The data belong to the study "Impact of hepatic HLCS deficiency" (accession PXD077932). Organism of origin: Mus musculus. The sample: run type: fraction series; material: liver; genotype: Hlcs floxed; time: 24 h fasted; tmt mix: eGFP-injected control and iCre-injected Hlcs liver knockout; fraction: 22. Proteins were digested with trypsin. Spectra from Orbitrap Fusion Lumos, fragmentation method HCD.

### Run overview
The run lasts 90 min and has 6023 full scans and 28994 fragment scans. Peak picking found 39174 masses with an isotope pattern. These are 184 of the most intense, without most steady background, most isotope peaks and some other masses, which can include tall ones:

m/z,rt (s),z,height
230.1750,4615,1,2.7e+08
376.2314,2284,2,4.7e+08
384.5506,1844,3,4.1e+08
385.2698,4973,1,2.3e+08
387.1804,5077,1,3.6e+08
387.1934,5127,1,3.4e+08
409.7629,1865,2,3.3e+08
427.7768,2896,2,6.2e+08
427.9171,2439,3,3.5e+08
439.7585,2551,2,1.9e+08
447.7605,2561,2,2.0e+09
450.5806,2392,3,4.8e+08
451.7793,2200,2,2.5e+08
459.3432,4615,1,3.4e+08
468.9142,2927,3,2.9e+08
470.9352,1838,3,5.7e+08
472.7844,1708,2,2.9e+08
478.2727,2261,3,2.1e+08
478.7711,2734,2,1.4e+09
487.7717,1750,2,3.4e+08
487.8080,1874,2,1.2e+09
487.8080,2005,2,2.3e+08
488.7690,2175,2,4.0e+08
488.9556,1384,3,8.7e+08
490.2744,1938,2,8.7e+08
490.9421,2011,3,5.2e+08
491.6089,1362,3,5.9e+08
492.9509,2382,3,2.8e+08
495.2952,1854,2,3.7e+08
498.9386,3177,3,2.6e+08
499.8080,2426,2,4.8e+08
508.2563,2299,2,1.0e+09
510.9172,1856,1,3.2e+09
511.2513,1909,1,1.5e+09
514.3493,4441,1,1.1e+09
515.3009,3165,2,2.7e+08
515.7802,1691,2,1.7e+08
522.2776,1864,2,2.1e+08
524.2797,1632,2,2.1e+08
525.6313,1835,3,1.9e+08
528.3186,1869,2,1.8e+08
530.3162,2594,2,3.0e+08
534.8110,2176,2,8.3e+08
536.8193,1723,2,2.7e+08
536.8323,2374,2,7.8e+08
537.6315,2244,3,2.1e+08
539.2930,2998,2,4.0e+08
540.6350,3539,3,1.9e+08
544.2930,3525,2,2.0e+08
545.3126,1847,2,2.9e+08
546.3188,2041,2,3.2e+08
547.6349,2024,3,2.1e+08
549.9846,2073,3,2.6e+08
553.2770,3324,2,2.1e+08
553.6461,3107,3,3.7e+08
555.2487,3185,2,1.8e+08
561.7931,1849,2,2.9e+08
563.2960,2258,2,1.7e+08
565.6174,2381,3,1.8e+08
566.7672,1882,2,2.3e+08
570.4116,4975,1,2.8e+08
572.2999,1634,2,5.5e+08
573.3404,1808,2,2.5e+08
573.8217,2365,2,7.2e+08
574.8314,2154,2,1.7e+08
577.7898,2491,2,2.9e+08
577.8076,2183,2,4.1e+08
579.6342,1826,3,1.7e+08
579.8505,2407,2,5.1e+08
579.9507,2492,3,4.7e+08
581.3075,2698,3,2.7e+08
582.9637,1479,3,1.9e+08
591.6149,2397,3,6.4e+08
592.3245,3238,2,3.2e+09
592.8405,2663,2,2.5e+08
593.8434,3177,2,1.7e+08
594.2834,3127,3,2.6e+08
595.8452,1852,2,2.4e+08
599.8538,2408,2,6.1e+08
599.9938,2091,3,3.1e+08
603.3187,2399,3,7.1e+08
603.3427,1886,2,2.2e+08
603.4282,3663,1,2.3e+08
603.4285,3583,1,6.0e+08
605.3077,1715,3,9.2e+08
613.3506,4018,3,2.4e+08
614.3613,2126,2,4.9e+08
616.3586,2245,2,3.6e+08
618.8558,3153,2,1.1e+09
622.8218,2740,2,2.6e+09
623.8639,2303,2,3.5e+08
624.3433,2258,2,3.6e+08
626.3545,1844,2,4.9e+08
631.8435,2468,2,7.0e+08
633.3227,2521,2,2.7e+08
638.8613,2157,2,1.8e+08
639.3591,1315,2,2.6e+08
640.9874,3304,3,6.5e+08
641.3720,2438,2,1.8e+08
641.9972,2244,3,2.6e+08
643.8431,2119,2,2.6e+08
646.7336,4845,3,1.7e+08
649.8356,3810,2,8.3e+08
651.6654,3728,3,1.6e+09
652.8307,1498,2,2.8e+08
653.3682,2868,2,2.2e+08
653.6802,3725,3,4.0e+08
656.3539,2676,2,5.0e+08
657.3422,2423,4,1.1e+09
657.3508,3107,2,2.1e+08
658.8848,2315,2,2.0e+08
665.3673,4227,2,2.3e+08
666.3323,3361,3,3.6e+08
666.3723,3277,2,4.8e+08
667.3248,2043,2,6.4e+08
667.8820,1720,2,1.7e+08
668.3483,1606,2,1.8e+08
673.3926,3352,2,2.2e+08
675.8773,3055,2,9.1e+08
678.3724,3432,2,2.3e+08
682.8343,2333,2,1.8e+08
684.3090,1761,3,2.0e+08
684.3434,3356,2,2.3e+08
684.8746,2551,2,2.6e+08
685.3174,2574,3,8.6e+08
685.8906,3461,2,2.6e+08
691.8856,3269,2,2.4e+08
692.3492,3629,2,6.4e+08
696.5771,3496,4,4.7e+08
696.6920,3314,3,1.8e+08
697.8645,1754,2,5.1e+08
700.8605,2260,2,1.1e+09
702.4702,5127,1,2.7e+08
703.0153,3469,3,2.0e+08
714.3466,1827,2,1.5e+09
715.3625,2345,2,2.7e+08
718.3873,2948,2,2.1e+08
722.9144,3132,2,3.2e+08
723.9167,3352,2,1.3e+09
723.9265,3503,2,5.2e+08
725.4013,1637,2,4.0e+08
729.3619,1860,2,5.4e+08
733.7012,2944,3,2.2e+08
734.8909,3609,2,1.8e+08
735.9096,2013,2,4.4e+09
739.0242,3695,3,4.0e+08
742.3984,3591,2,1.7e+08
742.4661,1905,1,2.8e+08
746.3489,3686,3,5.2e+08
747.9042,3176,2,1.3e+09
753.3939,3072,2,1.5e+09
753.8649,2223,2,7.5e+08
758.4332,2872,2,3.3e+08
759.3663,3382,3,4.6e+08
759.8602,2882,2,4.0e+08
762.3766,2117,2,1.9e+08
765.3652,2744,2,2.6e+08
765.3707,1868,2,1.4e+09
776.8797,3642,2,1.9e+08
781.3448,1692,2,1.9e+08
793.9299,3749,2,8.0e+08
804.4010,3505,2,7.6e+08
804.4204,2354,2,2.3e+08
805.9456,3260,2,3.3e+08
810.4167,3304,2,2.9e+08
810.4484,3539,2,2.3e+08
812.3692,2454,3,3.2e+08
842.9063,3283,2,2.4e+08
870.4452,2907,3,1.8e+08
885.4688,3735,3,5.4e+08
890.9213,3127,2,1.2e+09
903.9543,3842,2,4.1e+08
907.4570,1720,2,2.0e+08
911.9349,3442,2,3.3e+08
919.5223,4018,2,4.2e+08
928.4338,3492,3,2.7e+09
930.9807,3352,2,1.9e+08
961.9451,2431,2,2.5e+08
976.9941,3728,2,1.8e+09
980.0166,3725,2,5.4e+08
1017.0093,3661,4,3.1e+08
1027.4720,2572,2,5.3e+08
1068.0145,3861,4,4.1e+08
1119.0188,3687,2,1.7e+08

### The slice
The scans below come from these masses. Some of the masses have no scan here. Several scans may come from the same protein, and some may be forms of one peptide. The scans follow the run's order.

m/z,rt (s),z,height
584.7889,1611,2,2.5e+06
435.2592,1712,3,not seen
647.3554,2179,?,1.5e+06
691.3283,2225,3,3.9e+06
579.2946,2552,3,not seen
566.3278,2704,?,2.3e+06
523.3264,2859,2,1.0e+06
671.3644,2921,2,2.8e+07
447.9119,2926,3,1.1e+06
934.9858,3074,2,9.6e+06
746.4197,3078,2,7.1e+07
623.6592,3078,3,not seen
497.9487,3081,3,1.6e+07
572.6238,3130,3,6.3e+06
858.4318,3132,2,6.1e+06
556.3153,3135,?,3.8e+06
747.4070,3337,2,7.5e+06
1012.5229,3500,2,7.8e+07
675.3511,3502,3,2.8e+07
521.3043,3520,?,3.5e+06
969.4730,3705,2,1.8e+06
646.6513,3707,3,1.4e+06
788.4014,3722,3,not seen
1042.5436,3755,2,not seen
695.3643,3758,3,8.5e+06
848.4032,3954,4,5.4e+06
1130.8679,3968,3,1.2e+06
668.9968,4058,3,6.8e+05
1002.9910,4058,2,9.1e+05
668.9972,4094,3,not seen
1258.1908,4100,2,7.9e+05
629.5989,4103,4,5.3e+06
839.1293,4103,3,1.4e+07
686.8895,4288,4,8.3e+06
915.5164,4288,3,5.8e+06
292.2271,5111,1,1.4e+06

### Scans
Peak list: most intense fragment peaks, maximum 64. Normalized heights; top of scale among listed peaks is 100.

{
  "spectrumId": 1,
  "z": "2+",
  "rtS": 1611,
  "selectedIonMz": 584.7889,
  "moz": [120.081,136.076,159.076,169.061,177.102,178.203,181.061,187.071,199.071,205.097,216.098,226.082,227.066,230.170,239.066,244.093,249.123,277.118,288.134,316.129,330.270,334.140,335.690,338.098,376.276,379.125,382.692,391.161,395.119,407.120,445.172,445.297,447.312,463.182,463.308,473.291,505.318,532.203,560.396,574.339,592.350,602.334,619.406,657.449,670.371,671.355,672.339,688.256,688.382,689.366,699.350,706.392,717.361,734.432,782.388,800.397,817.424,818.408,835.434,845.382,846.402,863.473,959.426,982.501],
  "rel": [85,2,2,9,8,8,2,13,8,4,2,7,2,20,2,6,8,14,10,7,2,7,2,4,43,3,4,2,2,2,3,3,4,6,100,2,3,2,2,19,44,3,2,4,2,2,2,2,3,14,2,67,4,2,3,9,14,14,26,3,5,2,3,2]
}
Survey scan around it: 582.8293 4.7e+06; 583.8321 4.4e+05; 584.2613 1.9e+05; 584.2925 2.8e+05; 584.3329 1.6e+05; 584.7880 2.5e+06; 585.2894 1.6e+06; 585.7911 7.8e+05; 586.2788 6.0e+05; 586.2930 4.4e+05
Matches: {"EGFENESK(tmt)": "very strong"}
Source protein: Guanylate-binding protein 2 (Gbp2, Q9Z0E6)
Marked peaks: 376.28: y1, 463.31: y2, 592.35: y3, 706.39: y4, 835.43: y5, 982.50: y6, 187.07: b2, 334.14: b3, 463.18: b4, 445.30: y2-H2O, 574.34: y3-H2O, 688.38: y4-H2O, 689.37: y4-NH3, 817.42: y5-H2O, 818.41: y5-NH3, 169.06: b2-H2O, 316.13: b3-H2O, 445.17: b4-H2O, 688.26: b6-H2O, 159.08: a2, 177.10: int(GF-CO), 205.10: int(GF), 216.10: int(EN-CO), 226.08: int(EN-H2O), 244.09: int(EN), 249.12: int(FE-CO), 277.12: int(FE), 391.16: int(FEN), 120.08: F immonium, 230.17: whole tag

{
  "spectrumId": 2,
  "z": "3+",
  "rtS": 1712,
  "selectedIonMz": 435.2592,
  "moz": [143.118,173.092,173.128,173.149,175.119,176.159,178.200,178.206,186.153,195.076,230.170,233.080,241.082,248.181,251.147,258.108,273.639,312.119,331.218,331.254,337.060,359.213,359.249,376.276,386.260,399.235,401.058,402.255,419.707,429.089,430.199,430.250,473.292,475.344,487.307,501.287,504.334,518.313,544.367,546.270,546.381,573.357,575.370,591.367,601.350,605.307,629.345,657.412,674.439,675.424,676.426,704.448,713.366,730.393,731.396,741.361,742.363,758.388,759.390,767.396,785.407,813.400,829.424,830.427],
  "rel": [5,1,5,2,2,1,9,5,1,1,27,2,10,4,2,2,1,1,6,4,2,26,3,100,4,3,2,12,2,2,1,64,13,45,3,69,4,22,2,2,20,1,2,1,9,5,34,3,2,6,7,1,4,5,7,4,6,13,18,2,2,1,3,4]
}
Matches: {"(tmt)-EAAQEAVK(tmt)": "very strong"}
Source protein: Heterogeneous nuclear ribonucleoprotein Q (Syncrip, Q7TMK9)
Marked peaks: 376.28: y1, 475.34: y2, 546.38: y3, 675.42: y4, 359.21: b1, 430.25: b2, 501.29: b3, 629.35: b4, 758.39: b5, 829.42: b6, 359.25: y1-NH3, 657.41: y4-H2O, 741.36: b5-NH3, 331.22: a1, 402.26: a2, 473.29: a3, 601.35: a4, 730.39: a5, 258.11: int(QE), 230.17: whole tag

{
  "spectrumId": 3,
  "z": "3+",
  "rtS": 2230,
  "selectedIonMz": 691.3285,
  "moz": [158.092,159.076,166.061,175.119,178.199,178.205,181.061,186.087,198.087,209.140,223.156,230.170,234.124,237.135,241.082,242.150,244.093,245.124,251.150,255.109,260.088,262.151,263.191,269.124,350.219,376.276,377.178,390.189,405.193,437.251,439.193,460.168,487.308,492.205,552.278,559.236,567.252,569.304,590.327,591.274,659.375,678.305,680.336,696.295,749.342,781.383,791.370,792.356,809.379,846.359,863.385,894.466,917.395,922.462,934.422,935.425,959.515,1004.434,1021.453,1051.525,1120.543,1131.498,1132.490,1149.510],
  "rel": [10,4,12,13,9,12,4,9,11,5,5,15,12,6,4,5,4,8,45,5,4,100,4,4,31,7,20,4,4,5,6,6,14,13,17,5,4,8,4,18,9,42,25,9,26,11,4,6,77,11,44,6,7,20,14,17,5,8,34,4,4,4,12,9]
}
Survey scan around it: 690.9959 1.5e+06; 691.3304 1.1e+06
Matches: no peptide assigned

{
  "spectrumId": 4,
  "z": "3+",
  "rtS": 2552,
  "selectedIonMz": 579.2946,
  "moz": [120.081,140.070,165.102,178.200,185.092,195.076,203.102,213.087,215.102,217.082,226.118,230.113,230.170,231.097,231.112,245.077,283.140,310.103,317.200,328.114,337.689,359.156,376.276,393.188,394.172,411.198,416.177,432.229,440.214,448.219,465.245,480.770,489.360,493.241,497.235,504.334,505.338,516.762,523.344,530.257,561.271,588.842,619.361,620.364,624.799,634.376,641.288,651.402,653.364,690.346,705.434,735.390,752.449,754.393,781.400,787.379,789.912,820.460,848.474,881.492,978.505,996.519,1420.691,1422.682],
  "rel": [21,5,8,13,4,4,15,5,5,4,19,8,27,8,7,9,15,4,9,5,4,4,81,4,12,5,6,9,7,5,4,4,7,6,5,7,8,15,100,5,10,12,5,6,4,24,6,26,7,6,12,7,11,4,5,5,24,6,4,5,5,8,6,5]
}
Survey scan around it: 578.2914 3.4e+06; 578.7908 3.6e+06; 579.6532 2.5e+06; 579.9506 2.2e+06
Matches: {"TEQGPQVDETQFK(tmt)": "very strong"}
Source protein: Aldehyde dehydrogenase, mitochondrial (Aldh2, P47738)
Marked peaks: 376.28: y1, 523.34: y2, 651.40: y3, 752.45: y4, 881.49: y5, 996.52: y6, 231.10: b2, 359.16: b3, 416.18: b4, 641.29: b6, 634.38: y3-NH3, 978.51: y6-H2O, 213.09: b2-H2O, 203.10: a2, 215.10: int(VD), 217.08: int(DE-CO), 226.12: int(PQ), 230.11: int(TQ), 245.08: int(DE), 283.14: int(QGP), 411.20: int(QGPQ), 440.21: int(PQVD), 120.08: F immonium, 230.17: whole tag

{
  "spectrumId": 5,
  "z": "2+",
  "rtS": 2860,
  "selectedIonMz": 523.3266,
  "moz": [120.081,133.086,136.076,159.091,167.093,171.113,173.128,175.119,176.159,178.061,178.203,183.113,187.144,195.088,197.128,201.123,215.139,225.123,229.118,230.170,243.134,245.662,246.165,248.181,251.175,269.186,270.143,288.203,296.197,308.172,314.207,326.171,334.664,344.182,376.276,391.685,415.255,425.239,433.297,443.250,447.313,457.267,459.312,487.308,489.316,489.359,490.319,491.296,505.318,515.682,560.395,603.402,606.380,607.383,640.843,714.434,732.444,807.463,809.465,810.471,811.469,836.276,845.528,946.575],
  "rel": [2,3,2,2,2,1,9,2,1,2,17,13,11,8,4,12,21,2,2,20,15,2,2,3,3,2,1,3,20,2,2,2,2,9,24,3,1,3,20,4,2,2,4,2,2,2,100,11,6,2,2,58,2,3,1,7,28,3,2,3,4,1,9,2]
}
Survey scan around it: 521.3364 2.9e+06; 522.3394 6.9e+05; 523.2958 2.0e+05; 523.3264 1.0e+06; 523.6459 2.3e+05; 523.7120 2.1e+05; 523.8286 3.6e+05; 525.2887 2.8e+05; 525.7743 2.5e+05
Matches: {"VTLELGGK(tmt)": "very strong"}
Source protein: Aldehyde dehydrogenase, mitochondrial (Aldh2, P47738) (or a close relative)
Marked peaks: 376.28: y1, 433.30: y2, 490.32: y3, 603.40: y4, 732.44: y5, 845.53: y6, 946.58: y7, 201.12: b2, 314.21: b3, 443.25: b4, 714.43: y5-H2O, 183.11: b2-H2O, 296.20: b3-H2O, 425.24: b4-H2O, 173.13: a2, 415.26: a4, 171.11: int(LG), 187.14: int(TL-CO), 197.13: int(TL-H2O), 215.14: int(TL), 225.12: int(LE-H2O), 243.13: int(LE), 326.17: int(TLE-H2O), 344.18: int(TLE), 457.27: int(TLEL), 230.17: whole tag

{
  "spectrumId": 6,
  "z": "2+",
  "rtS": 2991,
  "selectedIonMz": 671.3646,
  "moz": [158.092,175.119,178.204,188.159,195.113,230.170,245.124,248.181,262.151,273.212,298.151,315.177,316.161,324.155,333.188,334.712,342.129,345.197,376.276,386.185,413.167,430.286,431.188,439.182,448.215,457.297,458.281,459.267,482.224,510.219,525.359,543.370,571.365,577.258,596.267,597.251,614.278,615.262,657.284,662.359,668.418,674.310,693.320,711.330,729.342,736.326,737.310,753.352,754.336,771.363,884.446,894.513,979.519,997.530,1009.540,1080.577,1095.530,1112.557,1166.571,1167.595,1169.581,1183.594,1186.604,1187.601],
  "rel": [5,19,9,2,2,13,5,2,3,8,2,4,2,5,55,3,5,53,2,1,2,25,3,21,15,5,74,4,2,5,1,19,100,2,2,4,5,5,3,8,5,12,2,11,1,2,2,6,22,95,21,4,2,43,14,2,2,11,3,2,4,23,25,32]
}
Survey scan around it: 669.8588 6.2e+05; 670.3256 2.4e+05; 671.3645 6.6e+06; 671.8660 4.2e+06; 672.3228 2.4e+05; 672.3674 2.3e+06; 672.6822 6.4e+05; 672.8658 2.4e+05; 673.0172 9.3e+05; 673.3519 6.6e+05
Matches: {"(tmt)-DLLPPEDASR": "very strong"}
Source protein: Dihydropyrimidinase (Dpys, Q9EQF5)
Marked peaks: 175.12: y1, 262.15: y2, 333.19: y3, 448.22: y4, 577.26: y5, 674.31: y6, 771.36: y7, 386.19: y7++, 884.45: y8, 997.53: y9, 345.20: b1, 458.28: b2, 571.37: b3, 668.42: b4, 894.51: b6, 1009.54: b7, 1080.58: b8, 158.09: y1-NH3, 245.12: y2-NH3, 315.18: y3-H2O, 316.16: y3-NH3, 431.19: y4-NH3, 657.28: y6-NH3, 753.35: y7-H2O, 754.34: y7-NH3, 979.52: y9-H2O, 430.29: a2, 543.37: a3, 662.36: parent-H2O++, 195.11: int(PP), 324.16: int(PPE), 342.13: int(PED), 413.17: int(PEDA), 439.18: int(PPED), 510.22: int(PPEDA), 597.25: int(PPEDAS), 230.17: whole tag

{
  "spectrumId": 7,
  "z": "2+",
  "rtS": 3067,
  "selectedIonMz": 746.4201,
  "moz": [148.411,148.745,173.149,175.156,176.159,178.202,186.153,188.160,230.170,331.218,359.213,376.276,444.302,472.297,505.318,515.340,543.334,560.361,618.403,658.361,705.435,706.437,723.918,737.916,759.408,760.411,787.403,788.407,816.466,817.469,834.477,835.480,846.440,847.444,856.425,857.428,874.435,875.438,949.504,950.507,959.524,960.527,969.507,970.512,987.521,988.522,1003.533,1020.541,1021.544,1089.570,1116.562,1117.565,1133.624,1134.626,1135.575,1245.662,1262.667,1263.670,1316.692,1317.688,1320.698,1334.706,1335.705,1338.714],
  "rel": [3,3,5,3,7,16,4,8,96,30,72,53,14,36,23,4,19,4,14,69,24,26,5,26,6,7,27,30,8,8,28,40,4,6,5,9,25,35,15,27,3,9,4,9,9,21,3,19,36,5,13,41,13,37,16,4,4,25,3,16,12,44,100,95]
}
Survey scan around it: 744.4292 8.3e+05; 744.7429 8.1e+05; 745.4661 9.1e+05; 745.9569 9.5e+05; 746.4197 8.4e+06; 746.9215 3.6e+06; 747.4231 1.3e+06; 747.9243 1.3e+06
Matches: {"(tmt)-ELADESLEK(tmt)": "very strong"}
Source protein: Acetyl-coenzyme A synthetase, cytoplasmic (Acss2, Q9QXG4)
Marked peaks: 376.28: y1, 505.32: y2, 618.40: y3, 705.44: y4, 834.48: y5, 949.50: y6, 1020.54: y7, 1133.62: y8, 359.21: b1, 472.30: b2, 543.33: b3, 658.36: b4, 787.40: b5, 874.44: b6, 987.52: b7, 1116.56: b8, 816.47: y5-H2O, 856.43: b6-H2O, 969.51: b7-H2O, 331.22: a1, 444.30: a2, 515.34: a3, 759.41: a5, 846.44: a6, 959.52: a7, 230.17: whole tag, 817.47: y5-H2O 13C

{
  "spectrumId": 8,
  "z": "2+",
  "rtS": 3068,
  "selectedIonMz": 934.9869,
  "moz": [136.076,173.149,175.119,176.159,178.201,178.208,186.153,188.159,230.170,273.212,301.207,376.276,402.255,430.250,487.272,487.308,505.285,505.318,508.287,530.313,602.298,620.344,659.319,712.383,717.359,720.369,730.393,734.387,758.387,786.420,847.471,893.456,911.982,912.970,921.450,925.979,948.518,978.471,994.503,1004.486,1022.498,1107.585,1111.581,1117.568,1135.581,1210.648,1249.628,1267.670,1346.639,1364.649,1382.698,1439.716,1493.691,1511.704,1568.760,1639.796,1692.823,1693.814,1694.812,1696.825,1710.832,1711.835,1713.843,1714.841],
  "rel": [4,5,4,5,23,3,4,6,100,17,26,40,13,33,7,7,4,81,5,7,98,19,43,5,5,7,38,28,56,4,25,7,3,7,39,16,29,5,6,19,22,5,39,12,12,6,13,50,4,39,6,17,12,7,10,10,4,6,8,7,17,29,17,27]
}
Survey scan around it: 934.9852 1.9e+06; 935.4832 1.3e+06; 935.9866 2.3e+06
Matches: {"(tmt)-AEGDGVYTLNDEK(tmt)": "very strong"}
Source protein: Haptoglobin (Hp, Q61646)
Marked peaks: 376.28: y1, 505.32: y2, 620.34: y3, 734.39: y4, 847.47: y5, 948.52: y6, 1111.58: y7, 1210.65: y8, 1267.67: y9, 1382.70: y10, 1439.72: y11, 720.37: y11++, 1568.76: y12, 301.21: b1, 430.25: b2, 487.27: b3, 602.30: b4, 659.32: b5, 758.39: b6, 921.45: b7, 1022.50: b8, 1135.58: b9, 1249.63: b10, 1364.65: b11, 1493.69: b12, 487.31: y2-H2O, 717.36: y4-NH3, 1004.49: b8-H2O, 1117.57: b9-H2O, 1346.64: b11-H2O, 273.21: a1, 402.26: a2, 730.39: a6, 893.46: a7, 994.50: a8, 1107.59: a9, 925.98: parent-H2O++, 136.08: Y immonium, 230.17: whole tag

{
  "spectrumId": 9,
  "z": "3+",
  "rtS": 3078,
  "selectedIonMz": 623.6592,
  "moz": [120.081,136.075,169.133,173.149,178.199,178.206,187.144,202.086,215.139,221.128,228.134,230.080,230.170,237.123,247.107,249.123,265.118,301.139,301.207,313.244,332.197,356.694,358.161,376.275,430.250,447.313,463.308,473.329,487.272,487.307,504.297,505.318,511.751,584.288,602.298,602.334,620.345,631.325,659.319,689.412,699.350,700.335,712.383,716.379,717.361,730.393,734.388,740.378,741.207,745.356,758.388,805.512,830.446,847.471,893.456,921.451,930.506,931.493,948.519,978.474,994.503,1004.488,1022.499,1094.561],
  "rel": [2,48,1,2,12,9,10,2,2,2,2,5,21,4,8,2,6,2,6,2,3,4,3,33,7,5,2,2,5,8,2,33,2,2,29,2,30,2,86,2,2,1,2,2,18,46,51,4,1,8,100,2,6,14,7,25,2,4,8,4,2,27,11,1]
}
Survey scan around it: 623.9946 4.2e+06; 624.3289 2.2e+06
The same neutral mass as scan 8, in a different charge state and at about the same time. The peaks in common include scan 8's b7, b8, y1, y2, y3, y4, y5 and y6.
Matches: {"(tmt)-AEGDGVYTLNDEK(tmt)": "very strong"}
Source protein: Haptoglobin (Hp, Q61646)
Marked peaks: 376.28: y1, 505.32: y2, 620.35: y3, 734.39: y4, 847.47: y5, 948.52: y6, 301.21: b1, 430.25: b2, 487.27: b3, 602.30: b4, 659.32: b5, 758.39: b6, 921.45: b7, 1022.50: b8, 487.31: y2-H2O, 602.33: y3-H2O, 716.38: y4-H2O, 717.36: y4-NH3, 830.45: y5-NH3, 930.51: y6-H2O, 931.49: y6-NH3, 1094.56: y7-NH3, 584.29: b4-H2O, 740.38: b6-H2O, 1004.49: b8-H2O, 631.33: a5, 730.39: a6, 893.46: a7, 994.50: a8, 187.14: int(TL-CO), 215.14: int(TL), 228.13: int(LN), 237.12: int(YT-CO), 247.11: int(YT-H2O), 265.12: int(YT), 136.08: Y immonium, 230.17: whole tag

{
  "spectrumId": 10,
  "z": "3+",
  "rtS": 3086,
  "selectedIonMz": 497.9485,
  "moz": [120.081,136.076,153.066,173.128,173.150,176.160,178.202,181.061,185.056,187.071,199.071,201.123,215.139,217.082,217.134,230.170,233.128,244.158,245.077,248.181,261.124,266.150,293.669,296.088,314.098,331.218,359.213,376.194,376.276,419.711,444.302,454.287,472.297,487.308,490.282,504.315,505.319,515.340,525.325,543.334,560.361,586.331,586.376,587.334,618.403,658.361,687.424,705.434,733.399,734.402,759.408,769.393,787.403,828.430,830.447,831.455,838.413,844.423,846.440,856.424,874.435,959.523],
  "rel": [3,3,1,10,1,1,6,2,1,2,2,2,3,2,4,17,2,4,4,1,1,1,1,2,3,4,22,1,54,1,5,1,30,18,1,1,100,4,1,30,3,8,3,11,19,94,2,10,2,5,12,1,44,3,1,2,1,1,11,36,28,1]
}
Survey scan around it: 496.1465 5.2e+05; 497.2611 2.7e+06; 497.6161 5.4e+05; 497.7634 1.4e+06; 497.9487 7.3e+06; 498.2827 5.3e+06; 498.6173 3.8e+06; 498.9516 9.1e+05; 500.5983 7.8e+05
The same neutral mass as scan 7, in a different charge state and at about the same time. Shared peaks include that scan's b3, b4, b5, b6, y1, y2, y3 and y4.
Matches: {"(tmt)-ELADESLEK(tmt)": "very strong"}
Source protein: Acetyl-coenzyme A synthetase, cytoplasmic (Acss2, Q9QXG4)
Marked peaks: 376.28: y1, 505.32: y2, 618.40: y3, 705.43: y4, 359.21: b1, 472.30: b2, 543.33: b3, 658.36: b4, 787.40: b5, 874.44: b6, 487.31: y2-H2O, 244.16: y2-H2O++, 687.42: y4-H2O, 454.29: b2-H2O, 525.33: b3-H2O, 769.39: b5-H2O, 856.42: b6-H2O, 331.22: a1, 444.30: a2, 515.34: a3, 759.41: a5, 846.44: a6, 173.13: int(SL-CO), 187.07: int(AD), 199.07: int(ES-H2O), 201.12: int(SL), 217.08: int(ES), 245.08: int(DE), 230.17: whole tag

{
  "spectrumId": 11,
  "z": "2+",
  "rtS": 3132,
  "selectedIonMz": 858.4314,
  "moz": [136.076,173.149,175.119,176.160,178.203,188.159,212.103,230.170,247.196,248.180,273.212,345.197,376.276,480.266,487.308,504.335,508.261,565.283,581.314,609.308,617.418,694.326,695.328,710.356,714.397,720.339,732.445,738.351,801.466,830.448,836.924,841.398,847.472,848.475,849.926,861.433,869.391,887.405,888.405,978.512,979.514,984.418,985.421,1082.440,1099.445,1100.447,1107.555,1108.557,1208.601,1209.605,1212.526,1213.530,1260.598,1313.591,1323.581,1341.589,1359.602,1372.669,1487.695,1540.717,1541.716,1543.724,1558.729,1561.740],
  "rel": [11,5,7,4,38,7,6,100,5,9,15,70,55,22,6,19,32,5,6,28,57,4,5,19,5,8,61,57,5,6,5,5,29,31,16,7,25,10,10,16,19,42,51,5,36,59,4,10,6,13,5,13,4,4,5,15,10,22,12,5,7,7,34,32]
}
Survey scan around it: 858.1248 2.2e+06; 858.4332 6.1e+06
Matches: {"(tmt)-DYTEMN(deam)DLQK(tmt)": "very strong"}
Source protein: Glutathione peroxidase 1 (Gpx1, P11352)
Marked peaks: 376.28: y1, 504.34: y2, 617.42: y3, 732.45: y4, 847.47: y5, 978.51: y6, 1107.56: y7, 1208.60: y8, 345.20: b1, 508.26: b2, 609.31: b3, 738.35: b4, 869.39: b5, 984.42: b6, 1099.45: b7, 1212.53: b8, 487.31: y2-NH3, 830.45: y5-NH3, 720.34: b4-H2O, 480.27: a2, 581.31: a3, 710.36: a4, 841.40: a5, 849.93: parent-NH3++, 136.08: Y immonium, 230.17: whole tag, 848.48: y5 13C, 979.51: y6 13C, 985.42: b6 13C

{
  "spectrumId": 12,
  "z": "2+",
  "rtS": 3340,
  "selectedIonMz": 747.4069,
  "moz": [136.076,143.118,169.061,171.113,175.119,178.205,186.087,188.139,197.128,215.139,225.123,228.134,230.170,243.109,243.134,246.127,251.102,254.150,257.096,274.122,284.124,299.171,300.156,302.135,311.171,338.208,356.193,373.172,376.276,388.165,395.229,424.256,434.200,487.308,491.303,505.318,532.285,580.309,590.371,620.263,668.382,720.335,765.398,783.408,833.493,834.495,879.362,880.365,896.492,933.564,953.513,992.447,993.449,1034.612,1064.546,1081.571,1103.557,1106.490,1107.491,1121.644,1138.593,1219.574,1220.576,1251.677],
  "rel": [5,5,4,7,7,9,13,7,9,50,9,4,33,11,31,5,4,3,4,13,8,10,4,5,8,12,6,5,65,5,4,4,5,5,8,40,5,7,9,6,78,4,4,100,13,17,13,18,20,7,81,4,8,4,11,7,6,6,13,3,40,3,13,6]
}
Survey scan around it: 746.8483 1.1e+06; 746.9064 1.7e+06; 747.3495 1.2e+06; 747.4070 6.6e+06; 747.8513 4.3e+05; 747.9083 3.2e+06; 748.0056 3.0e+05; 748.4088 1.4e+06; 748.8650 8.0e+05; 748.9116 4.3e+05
Matches: {"ELLGQGIDYEK(tmt)": "very strong"}
Source protein: COMM domain-containing protein 4 (Commd4, Q9CQ02)
Marked peaks: 376.28: y1, 505.32: y2, 668.38: y3, 783.41: y4, 896.49: y5, 953.51: y6, 1081.57: y7, 1138.59: y8, 1251.68: y9, 243.13: b2, 487.31: y2-H2O, 765.40: y4-H2O, 1064.55: y7-NH3, 532.29: y7-H2O++, 225.12: b2-H2O, 338.21: b3-H2O, 395.23: b4-H2O, 580.31: b6-H2O, 215.14: a2, 143.12: int(LG-CO), 171.11: int(LG), 186.09: int(GQ), 243.11: int(GQG), 299.17: int(LGQ), 356.19: int(LGQG), 136.08: Y immonium, 230.17: whole tag

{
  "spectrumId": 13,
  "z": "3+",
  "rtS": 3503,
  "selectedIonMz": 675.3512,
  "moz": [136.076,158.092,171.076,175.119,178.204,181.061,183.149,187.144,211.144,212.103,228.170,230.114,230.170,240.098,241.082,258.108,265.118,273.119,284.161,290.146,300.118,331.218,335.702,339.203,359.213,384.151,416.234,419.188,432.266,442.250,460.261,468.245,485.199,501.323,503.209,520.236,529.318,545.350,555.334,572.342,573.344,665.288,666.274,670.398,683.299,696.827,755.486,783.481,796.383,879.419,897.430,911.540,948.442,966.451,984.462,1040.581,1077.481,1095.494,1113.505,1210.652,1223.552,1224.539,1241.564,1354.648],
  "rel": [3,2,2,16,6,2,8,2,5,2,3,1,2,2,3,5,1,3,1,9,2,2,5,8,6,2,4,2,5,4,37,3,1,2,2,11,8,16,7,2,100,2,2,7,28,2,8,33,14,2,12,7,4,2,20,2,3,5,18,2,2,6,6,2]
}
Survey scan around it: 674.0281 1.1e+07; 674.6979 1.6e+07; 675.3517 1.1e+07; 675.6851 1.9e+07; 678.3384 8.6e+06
Matches: {"(tmt)-ETIPLQESTLYTEDR": "very strong"}
Source protein: Palmitoyl-protein thioesterase 1 (Ppt1, O88531)
Marked peaks: 175.12: y1, 290.15: y2, 419.19: y3, 520.24: y4, 683.30: y5, 796.38: y6, 897.43: y7, 984.46: y8, 1113.51: y9, 1241.56: y10, 1354.65: y11, 359.21: b1, 460.26: b2, 573.34: b3, 670.40: b4, 783.48: b5, 911.54: b6, 1040.58: b7, 158.09: y1-NH3, 273.12: y2-NH3, 503.21: y4-NH3, 665.29: y5-H2O, 666.27: y5-NH3, 879.42: y7-H2O, 966.45: y8-H2O, 1095.49: y9-H2O, 1223.55: y10-H2O, 1224.54: y10-NH3, 442.25: b2-H2O, 555.33: b3-H2O, 1210.65: b9-H2O, 331.22: a1, 432.27: a2, 545.35: a3, 755.49: a5, 183.15: int(IP-CO), 211.14: int(IP), 230.11: int(QE-CO), 240.10: int(QE-H2O), 258.11: int(QE), 265.12: int(YT), 339.20: int(PLQ), 468.25: int(PLQE), 136.08: Y immonium, 230.17: whole tag

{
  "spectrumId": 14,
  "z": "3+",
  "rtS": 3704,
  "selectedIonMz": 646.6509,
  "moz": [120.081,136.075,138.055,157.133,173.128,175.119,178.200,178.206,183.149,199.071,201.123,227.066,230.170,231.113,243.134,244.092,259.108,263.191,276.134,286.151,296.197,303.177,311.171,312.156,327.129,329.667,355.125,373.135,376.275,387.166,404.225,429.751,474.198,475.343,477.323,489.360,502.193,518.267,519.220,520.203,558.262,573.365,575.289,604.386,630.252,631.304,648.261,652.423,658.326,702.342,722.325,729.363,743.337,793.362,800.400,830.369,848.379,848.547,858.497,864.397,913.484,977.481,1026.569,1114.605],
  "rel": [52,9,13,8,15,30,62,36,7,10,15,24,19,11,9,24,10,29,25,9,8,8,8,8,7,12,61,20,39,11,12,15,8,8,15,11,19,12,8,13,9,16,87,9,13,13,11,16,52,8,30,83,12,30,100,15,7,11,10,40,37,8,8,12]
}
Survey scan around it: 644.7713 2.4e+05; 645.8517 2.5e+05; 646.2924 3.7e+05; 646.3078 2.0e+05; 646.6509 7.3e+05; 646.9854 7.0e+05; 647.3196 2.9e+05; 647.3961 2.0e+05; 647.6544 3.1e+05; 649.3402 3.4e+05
Matches: {"EDQFQLSLLAAM(ox)GNTQR": "very strong"}
Source protein: Coatomer subunit beta (Copb1, Q9JIF7)
Marked peaks: 175.12: y1, 303.18: y2, 404.23: y3, 518.27: y4, 575.29: y5, 722.33: y6, 793.36: y7, 864.40: y8, 977.48: y9, 373.14: b3, 520.20: b4, 648.26: b5, 848.38: b7, 286.15: y2-NH3, 558.26: y5-NH3, 658.33: y6-CH4SO, 729.36: y7-CH4SO, 800.40: y8-CH4SO, 913.48: y9-CH4SO, 1026.57: y10-CH4SO, 227.07: b2-H2O, 355.13: b3-H2O, 502.19: b4-H2O, 630.25: b5-H2O, 743.34: b6-H2O, 830.37: b7-H2O, 519.22: int(DQFQ), 120.08: F immonium

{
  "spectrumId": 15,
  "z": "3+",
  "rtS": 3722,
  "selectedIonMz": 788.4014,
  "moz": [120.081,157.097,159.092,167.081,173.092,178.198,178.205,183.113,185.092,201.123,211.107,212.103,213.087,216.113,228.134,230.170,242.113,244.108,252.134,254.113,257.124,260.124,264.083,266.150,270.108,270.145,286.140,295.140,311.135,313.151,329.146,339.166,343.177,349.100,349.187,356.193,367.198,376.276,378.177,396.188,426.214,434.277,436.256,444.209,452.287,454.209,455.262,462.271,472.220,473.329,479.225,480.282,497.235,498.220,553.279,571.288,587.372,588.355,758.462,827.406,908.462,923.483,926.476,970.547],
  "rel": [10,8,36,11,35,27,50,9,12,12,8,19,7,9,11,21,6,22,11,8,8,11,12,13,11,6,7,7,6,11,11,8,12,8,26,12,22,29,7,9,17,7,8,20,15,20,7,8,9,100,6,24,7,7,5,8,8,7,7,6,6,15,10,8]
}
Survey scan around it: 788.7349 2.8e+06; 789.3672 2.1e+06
Matches: {"EVGWVQQVPNTTTPPATLPSSGP": "strong"}
Source protein: Cytoglobin (Cygb, Q9CX80)
Marked peaks: 173.09: y2, 260.12: y3, 444.21: y5, 923.48: y10, 286.14: b3, 472.22: b4, 571.29: b5, 827.41: b7, 926.48: b8, 242.11: y3-H2O, 329.15: y4-H2O, 211.11: b2-H2O, 454.21: b4-H2O, 553.28: b5-H2O, 908.46: b8-H2O, 201.12: a2, 252.13: int(PAT-H2O), 266.15: int(PPA), 270.15: int(PAT), 295.14: int(PNT-H2O), 313.15: int(PNT), 343.18: int(VGW), 356.19: int(VQQ), 367.20: int(TPPA), 455.26: int(VQQV), 480.28: int(PPATL), 159.09: W immonium

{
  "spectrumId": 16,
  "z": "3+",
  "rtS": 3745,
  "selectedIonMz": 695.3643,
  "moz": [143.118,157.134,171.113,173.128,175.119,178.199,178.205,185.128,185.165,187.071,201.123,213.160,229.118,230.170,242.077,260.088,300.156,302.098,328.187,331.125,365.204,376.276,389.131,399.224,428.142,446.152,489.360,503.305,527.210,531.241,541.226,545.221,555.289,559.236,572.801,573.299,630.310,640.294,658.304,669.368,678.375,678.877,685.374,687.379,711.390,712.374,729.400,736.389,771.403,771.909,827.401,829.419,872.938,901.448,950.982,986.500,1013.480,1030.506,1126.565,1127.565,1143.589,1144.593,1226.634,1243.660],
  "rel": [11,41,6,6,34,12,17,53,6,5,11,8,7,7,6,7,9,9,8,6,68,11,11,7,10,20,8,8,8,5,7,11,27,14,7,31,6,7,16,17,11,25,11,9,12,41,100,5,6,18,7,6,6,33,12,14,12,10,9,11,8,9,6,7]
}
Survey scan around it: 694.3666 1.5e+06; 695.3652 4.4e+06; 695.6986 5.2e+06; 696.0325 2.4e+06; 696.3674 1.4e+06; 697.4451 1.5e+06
Matches: {"IAVGSDADIVIWDPEATRR": "strong"}
Source protein: Dihydropyrimidinase (Dpys, Q9EQF5)
Marked peaks: 175.12: y1, 503.31: y4, 729.40: y6, 365.20: y6++, 1030.51: y8, 1143.59: y9, 678.38: y11++, 771.40: y13++, 185.13: b2, 711.39: y6-H2O, 712.37: y6-NH3, 827.40: y7-NH3, 1013.48: y8-NH3, 1126.57: y9-NH3, 669.37: y11-H2O++, 157.13: a2, 143.12: int(AV-CO), 171.11: int(AV), 185.17: int(IV-CO), 187.07: int(DA), 201.12: int(DI-CO), 213.16: int(IV), 229.12: int(DI), 242.08: int(GSD-H2O), 260.09: int(GSD), 300.16: int(ADI), 302.10: int(DAD), 328.19: int(DIV), 331.13: int(GSDA), 389.13: int(SDAD), 399.22: int(ADIV), 555.29: int(PEATR), 1127.57: y9-NH3 13C, 1144.59: y9 13C

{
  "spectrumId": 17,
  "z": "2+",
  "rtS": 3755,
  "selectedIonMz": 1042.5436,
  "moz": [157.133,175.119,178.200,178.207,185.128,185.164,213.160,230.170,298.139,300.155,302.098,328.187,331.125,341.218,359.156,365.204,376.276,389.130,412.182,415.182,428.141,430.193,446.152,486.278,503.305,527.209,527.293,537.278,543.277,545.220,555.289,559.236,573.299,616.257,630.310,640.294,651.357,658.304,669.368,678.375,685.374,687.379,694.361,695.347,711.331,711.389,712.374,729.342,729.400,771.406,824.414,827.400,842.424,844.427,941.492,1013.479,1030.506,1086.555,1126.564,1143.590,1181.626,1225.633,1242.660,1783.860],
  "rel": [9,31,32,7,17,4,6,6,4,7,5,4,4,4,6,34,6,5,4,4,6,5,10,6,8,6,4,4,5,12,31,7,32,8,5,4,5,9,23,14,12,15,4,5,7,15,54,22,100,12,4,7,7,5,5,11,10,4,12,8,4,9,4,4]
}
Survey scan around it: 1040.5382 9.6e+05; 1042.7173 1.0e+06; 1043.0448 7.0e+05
The same neutral mass as scan 16, at another charge and at about the same time. The peaks in common include that scan's b2, y1, y4, y6, y8, y9, y11++ and y13++.
Matches: {"IAVGSDADIVIWDPEATRR": "very strong"}
Source protein: Dihydropyrimidinase (Dpys, Q9EQF5)
Marked peaks: 175.12: y1, 503.31: y4, 729.40: y6, 844.43: y7, 1030.51: y8, 1143.59: y9, 1242.66: y10, 678.38: y11++, 771.41: y13++, 185.13: b2, 341.22: b4, 543.28: b6, 729.34: b8, 842.42: b9, 941.49: b10, 486.28: y4-NH3, 711.39: y6-H2O, 712.37: y6-NH3, 827.40: y7-NH3, 1013.48: y8-NH3, 1126.56: y9-NH3, 1225.63: y10-NH3, 669.37: y11-H2O++, 1783.86: y16-NH3, 711.33: b8-H2O, 824.41: b9-H2O, 157.13: a2, 185.16: int(IV-CO), 213.16: int(IV), 298.14: int(PEA), 300.16: int(ADI), 302.10: int(DAD), 328.19: int(DIV), 331.13: int(GSDA), 359.16: int(VGSD), 389.13: int(SDAD), 415.18: int(DADI), 555.29: int(PEATR)

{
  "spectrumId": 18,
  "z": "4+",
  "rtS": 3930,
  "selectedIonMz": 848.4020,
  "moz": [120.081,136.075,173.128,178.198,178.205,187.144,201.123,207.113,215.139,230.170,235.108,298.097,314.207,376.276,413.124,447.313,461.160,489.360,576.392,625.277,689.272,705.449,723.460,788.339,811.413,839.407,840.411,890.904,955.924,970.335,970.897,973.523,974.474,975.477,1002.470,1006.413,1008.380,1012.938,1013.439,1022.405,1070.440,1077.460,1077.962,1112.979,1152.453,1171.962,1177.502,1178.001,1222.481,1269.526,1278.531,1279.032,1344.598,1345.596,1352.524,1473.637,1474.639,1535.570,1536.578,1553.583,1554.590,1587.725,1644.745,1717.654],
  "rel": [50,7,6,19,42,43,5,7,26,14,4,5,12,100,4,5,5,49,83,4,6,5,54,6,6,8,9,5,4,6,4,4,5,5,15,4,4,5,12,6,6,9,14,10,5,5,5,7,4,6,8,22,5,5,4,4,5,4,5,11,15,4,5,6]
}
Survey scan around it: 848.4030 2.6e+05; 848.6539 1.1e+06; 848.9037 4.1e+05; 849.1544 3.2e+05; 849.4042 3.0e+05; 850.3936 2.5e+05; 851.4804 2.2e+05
Matches: {"TLVLDC(cam)HYPEDEIGHEDEAESDIFSIK(tmt)": "strong"}
Source protein: Complement component 1 Q subcomponent-binding protein, mitochondrial (C1qbp, O35658)
Marked peaks: 376.28: y1, 489.36: y2, 576.39: y3, 723.46: y4, 215.14: b2, 314.21: b3, 839.41: b7, 1002.47: b8, 705.45: y4-H2O, 187.14: a2, 811.41: a7, 974.47: a8, 173.13: int(SI-CO), 201.12: int(SI), 207.11: int(FS-CO), 235.11: int(FS), 298.10: int(C(cam)H), 413.12: int(DC(cam)H), 461.16: int(C(cam)HY), 120.08: F immonium, 136.08: Y immonium, 230.17: whole tag, 975.48: a8 13C

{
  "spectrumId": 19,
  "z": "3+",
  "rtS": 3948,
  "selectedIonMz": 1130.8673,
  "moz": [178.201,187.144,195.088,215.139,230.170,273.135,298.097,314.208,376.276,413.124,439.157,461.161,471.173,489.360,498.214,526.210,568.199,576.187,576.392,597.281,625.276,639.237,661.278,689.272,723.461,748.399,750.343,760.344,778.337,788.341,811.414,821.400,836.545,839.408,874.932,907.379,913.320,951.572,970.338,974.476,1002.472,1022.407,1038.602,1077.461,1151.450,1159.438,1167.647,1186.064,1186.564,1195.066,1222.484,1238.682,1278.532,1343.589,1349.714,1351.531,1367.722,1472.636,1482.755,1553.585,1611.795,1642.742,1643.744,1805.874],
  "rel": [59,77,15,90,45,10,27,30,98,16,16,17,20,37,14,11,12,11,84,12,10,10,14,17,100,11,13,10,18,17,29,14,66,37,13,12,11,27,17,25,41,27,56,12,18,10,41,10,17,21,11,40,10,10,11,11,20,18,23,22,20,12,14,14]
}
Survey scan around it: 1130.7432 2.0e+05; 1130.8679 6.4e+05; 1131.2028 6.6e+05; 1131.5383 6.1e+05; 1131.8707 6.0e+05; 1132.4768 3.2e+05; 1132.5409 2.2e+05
Same neutral mass as scan 18, at another charge and at about the same time. Shared peaks include that scan's b2, b3, b7, b8, y1, y2, y3 and y4.
Matches: {"TLVLDC(cam)HYPEDEIGHEDEAESDIFSIK(tmt)": "very strong"}
Source protein: Complement component 1 Q subcomponent-binding protein, mitochondrial (C1qbp, O35658)
Marked peaks: 376.28: y1, 489.36: y2, 576.39: y3, 723.46: y4, 836.55: y5, 951.57: y6, 1038.60: y7, 1167.65: y8, 1238.68: y9, 1367.72: y10, 1482.76: y11, 1611.80: y12, 874.93: y13++, 1805.87: y14, 1195.07: y19++, 215.14: b2, 314.21: b3, 839.41: b7, 1002.47: b8, 1343.59: b11, 1472.64: b12, 1642.74: b14, 1349.71: y10-H2O, 1186.06: y19-H2O++, 821.40: b7-H2O, 187.14: a2, 811.41: a7, 974.48: a8, 195.09: int(GH), 298.10: int(C(cam)H), 413.12: int(DC(cam)H), 439.16: int(GHED), 461.16: int(C(cam)HY), 471.17: int(PEDE), 526.21: int(LDC(cam)H), 576.19: int(DC(cam)HY), 230.17: whole tag, 1186.56: y19-H2O++ 13C, 1643.74: b14 13C

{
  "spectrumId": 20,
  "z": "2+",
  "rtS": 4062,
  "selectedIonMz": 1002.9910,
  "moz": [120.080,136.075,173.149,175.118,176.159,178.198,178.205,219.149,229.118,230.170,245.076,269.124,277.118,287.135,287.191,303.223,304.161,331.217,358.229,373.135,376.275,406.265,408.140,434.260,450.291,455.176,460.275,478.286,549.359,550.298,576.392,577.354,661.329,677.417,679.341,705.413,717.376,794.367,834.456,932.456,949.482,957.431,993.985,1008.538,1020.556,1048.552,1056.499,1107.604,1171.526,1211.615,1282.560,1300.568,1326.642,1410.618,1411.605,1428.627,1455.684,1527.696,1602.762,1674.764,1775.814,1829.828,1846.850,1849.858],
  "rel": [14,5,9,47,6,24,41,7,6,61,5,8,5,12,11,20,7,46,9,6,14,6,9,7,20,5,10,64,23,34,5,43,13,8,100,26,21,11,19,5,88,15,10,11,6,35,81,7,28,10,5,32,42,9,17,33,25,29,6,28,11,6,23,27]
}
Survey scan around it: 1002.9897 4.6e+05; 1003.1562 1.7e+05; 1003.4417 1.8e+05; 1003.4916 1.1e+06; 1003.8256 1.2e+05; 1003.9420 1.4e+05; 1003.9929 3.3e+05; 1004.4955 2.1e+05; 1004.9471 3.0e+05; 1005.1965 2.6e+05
Matches: {"(tmt)-TFVQEN(deam)VYDEFVER": "very strong"}
Source protein: Aldehyde dehydrogenase, mitochondrial (Aldh2, P47738)
Marked peaks: 175.12: y1, 304.16: y2, 550.30: y4, 679.34: y5, 794.37: y6, 957.43: y7, 1056.50: y8, 1171.53: y9, 1300.57: y10, 1428.63: y11, 1527.70: y12, 1674.76: y13, 331.22: b1, 478.29: b2, 577.35: b3, 705.41: b4, 834.46: b5, 949.48: b6, 1048.55: b7, 1211.62: b8, 1326.64: b9, 1455.68: b10, 1602.76: b11, 287.14: y2-NH3, 661.33: y5-H2O, 1282.56: y10-H2O, 1410.62: y11-H2O, 1411.61: y11-NH3, 460.28: b2-H2O, 932.46: b6-NH3, 303.22: a1, 450.29: a2, 549.36: a3, 677.42: a4, 1020.56: a7, 993.99: parent-H2O++, 229.12: int(VE), 245.08: int(EN(deam)), 277.12: int(EF), 373.14: int(QEN(deam)), 408.14: int(YDE), 120.08: F immonium, 136.08: Y immonium, 230.17: whole tag

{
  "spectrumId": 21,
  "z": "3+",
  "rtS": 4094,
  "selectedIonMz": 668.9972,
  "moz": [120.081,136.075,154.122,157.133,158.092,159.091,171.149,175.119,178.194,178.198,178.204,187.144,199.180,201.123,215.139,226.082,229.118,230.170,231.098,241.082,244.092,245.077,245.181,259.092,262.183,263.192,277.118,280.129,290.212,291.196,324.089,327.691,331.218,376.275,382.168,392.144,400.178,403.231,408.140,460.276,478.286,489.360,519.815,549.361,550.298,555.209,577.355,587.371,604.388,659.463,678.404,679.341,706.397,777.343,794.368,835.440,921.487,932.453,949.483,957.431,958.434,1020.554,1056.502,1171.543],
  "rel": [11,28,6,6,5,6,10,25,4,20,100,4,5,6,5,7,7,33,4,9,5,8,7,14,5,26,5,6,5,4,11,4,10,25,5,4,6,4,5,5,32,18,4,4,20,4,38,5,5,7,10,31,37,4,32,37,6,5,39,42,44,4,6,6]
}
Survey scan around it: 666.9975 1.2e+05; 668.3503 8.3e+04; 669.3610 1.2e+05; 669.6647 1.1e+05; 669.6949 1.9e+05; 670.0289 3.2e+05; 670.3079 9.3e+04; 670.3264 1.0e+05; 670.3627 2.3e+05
Same neutral mass as scan 20, in a different charge state. A modification may sit on another residue here, which would move the fragments between the two sites. The peaks in common include that scan's b3, b6, y1, y4, y5, y6, y7 and y8.
Matches: {"(tmt)-TFVQ(deam)ENVYDEFVER": "very strong"}
Source protein: Aldehyde dehydrogenase, mitochondrial (Aldh2, P47738)
Marked peaks: 175.12: y1, 403.23: y3, 550.30: y4, 679.34: y5, 794.37: y6, 957.43: y7, 1056.50: y8, 331.22: b1, 478.29: b2, 577.36: b3, 706.40: b4, 835.44: b5, 949.48: b6, 158.09: y1-NH3, 777.34: y6-NH3, 460.28: b2-H2O, 932.45: b6-NH3, 549.36: a3, 678.40: a4, 921.49: a6, 201.12: int(VQ(deam)-CO), 226.08: int(EN-H2O), 229.12: int(VQ(deam)), 231.10: int(Q(deam)E-CO), 241.08: int(Q(deam)E-H2O), 244.09: int(EN), 245.08: int(DE), 259.09: int(Q(deam)E), 277.12: int(EF), 392.14: int(DEF), 408.14: int(YDE), 555.21: int(YDEF), 120.08: F immonium, 136.08: Y immonium, 230.17: whole tag, 958.43: y7 13C

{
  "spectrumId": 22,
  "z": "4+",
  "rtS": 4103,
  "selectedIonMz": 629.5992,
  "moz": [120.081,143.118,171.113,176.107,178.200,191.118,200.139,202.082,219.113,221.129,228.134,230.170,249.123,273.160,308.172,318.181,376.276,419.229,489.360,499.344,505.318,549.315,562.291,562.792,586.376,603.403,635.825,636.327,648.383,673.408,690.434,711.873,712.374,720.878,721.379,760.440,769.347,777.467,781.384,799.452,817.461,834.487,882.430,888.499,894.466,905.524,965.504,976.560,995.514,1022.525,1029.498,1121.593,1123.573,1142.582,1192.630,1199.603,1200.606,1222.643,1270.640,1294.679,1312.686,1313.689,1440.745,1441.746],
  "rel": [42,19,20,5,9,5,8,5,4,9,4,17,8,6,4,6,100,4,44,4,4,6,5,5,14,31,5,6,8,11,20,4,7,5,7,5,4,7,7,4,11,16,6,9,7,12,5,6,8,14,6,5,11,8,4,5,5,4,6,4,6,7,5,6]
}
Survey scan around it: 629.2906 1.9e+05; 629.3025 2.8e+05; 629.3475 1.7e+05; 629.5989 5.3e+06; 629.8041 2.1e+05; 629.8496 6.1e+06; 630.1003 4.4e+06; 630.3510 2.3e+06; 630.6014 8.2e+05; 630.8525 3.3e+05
Matches: {"VAFTGSTEVGHLIQVAAGSSNLK(tmt)": "very strong"}
Source protein: Aldehyde dehydrogenase, mitochondrial (Aldh2, P47738)
Marked peaks: 376.28: y1, 489.36: y2, 603.40: y3, 690.43: y4, 777.47: y5, 834.49: y6, 905.52: y7, 976.56: y8, 171.11: b2, 318.18: b3, 419.23: b4, 1199.60: b12, 1312.69: b13, 1440.75: b14, 720.88: b14++, 586.38: y3-NH3, 673.41: y4-NH3, 760.44: y5-NH3, 817.46: y6-NH3, 888.50: y7-NH3, 1294.68: b13-H2O, 711.87: b14-H2O++, 143.12: a2, 191.12: int(AF-CO), 200.14: int(QV-CO), 202.08: int(SN), 219.11: int(AF), 221.13: int(FT-CO), 228.13: int(QV), 249.12: int(FT), 308.17: int(GHL), 120.08: F immonium, 230.17: whole tag, 712.37: b14-H2O++ 13C, 721.38: b14++ 13C, 1200.61: b12 13C, 1313.69: b13 13C, 1441.75: b14 13C

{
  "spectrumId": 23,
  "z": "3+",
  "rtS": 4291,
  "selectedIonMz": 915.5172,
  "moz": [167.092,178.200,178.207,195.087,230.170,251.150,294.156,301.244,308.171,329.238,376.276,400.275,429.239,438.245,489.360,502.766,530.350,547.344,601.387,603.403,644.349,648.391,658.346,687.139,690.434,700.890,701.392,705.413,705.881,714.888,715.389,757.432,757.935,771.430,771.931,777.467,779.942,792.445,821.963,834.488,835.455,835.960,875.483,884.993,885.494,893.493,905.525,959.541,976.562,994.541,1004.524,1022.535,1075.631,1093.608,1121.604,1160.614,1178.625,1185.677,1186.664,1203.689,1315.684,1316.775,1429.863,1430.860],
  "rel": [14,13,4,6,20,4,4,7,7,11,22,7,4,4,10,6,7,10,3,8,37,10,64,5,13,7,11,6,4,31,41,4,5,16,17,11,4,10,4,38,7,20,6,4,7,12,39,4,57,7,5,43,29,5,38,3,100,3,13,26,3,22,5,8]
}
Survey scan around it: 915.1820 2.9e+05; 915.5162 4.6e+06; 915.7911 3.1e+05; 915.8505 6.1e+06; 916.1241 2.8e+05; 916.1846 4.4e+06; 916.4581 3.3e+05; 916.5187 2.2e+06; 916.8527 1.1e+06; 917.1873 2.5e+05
Compared with scan 22, this peptide measures about 229.16 Da heavier. Shared peaks include scan 22's y1, y2, y3, y4, y5, y6, y7 and y8. Shifted by that mass, divided by the ion's charge: that scan's b2 to 400.28, b3 to 547.34, b4 to 648.39, b14++ to 835.46.
Matches: {"(tmt)-VAFTGSTEVGHLIQVAAGSSNLK(tmt)": "very strong"}
Source protein: Aldehyde dehydrogenase, mitochondrial (Aldh2, P47738)
Marked peaks: 376.28: y1, 489.36: y2, 603.40: y3, 690.43: y4, 777.47: y5, 834.49: y6, 905.53: y7, 976.56: y8, 1075.63: y9, 1203.69: y10, 1316.78: y11, 1429.86: y12, 329.24: b1, 400.28: b2, 547.34: b3, 648.39: b4, 705.41: b5, 792.45: b6, 893.49: b7, 1022.54: b8, 1121.60: b9, 1178.63: b10, 1315.68: b11, 658.35: b11++, 714.89: b12++, 771.43: b13++, 835.46: b14++, 884.99: b15++, 959.54: y8-NH3, 1185.68: y10-H2O, 1186.66: y10-NH3, 875.48: b7-H2O, 1004.52: b8-H2O, 1160.61: b10-H2O, 705.88: b12-H2O++, 301.24: a1, 994.54: a8, 1093.61: a9, 167.09: int(GH-CO), 195.09: int(GH), 251.15: int(HL), 294.16: int(VGH), 308.17: int(GHL), 230.17: whole tag, 715.39: b12++ 13C, 771.93: b13++ 13C, 885.49: b15++ 13C, 1430.86: y12 13C

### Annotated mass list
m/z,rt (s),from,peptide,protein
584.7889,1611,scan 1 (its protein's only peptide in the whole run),EGFENESK(tmt),Gbp2 (rests on one peptide)
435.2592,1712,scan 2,(tmt)-EAAQEAVK(tmt),Syncrip
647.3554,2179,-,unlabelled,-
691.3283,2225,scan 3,unlabelled,-
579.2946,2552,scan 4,TEQGPQVDETQFK(tmt),Aldh2
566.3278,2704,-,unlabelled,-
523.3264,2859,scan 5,VTLELGGK(tmt),Aldh2 (or a close relative)
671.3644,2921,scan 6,(tmt)-DLLPPEDASR,Dpys
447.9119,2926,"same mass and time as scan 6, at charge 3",(tmt)-DLLPPEDASR,Dpys
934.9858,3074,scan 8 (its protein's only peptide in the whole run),(tmt)-AEGDGVYTLNDEK(tmt),Hp (rests on one peptide)
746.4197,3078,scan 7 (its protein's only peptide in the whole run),(tmt)-ELADESLEK(tmt),Acss2 (rests on one peptide)
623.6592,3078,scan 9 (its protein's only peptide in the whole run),(tmt)-AEGDGVYTLNDEK(tmt),Hp (rests on one peptide)
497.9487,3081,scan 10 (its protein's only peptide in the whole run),(tmt)-ELADESLEK(tmt),Acss2 (rests on one peptide)
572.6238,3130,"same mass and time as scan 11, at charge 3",(tmt)-DYTEMN(deam)DLQK(tmt),Gpx1
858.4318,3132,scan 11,(tmt)-DYTEMN(deam)DLQK(tmt),Gpx1
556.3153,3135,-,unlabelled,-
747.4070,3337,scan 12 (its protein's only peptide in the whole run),ELLGQGIDYEK(tmt),Commd4 (rests on one peptide)
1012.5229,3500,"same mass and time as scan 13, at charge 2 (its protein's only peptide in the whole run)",(tmt)-ETIPLQESTLYTEDR,Ppt1 (rests on one peptide)
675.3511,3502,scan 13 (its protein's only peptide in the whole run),(tmt)-ETIPLQESTLYTEDR,Ppt1 (rests on one peptide)
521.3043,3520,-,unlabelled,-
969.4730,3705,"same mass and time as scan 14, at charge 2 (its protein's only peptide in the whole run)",EDQFQLSLLAAM(ox)GNTQR,Copb1 (rests on one peptide)
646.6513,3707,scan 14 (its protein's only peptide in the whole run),EDQFQLSLLAAM(ox)GNTQR,Copb1 (rests on one peptide)
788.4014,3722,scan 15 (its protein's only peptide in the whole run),EVGWVQQVPNTTTPPATLPSSGP,Cygb (rests on one peptide)
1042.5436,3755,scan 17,IAVGSDADIVIWDPEATRR,Dpys
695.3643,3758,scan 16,IAVGSDADIVIWDPEATRR,Dpys
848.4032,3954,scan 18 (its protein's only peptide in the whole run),TLVLDC(cam)HYPEDEIGHEDEAESDIFSIK(tmt),C1qbp (rests on one peptide)
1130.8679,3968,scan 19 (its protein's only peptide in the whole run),TLVLDC(cam)HYPEDEIGHEDEAESDIFSIK(tmt),C1qbp (rests on one peptide)
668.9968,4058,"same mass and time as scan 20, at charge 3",(tmt)-TFVQEN(deam)VYDEFVER,Aldh2
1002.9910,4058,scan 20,(tmt)-TFVQEN(deam)VYDEFVER,Aldh2
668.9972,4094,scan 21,(tmt)-TFVQ(deam)ENVYDEFVER,Aldh2
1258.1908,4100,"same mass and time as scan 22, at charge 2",VAFTGSTEVGHLIQVAAGSSNLK(tmt),Aldh2
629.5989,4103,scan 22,VAFTGSTEVGHLIQVAAGSSNLK(tmt),Aldh2
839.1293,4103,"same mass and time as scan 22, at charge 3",VAFTGSTEVGHLIQVAAGSSNLK(tmt),Aldh2
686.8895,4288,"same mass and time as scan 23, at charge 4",(tmt)-VAFTGSTEVGHLIQVAAGSSNLK(tmt),Aldh2
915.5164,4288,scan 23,(tmt)-VAFTGSTEVGHLIQVAAGSSNLK(tmt),Aldh2
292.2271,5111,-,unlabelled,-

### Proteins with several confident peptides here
- Scans 4, 5, 20, 21, 22 and 23: 4 peptides of Aldehyde dehydrogenase, mitochondrial (Aldh2, P47738). These scans cover residues 260-282, 284-291, 327-340 and 358-370 of its 519 residues. 1 of the peptides could also come from a close relative.
- Scans 6, 16 and 17: 2 peptides of Dihydropyrimidinase (Dpys, Q9EQF5). These scans cover residues 38-47 and 395-413 of its 519 residues.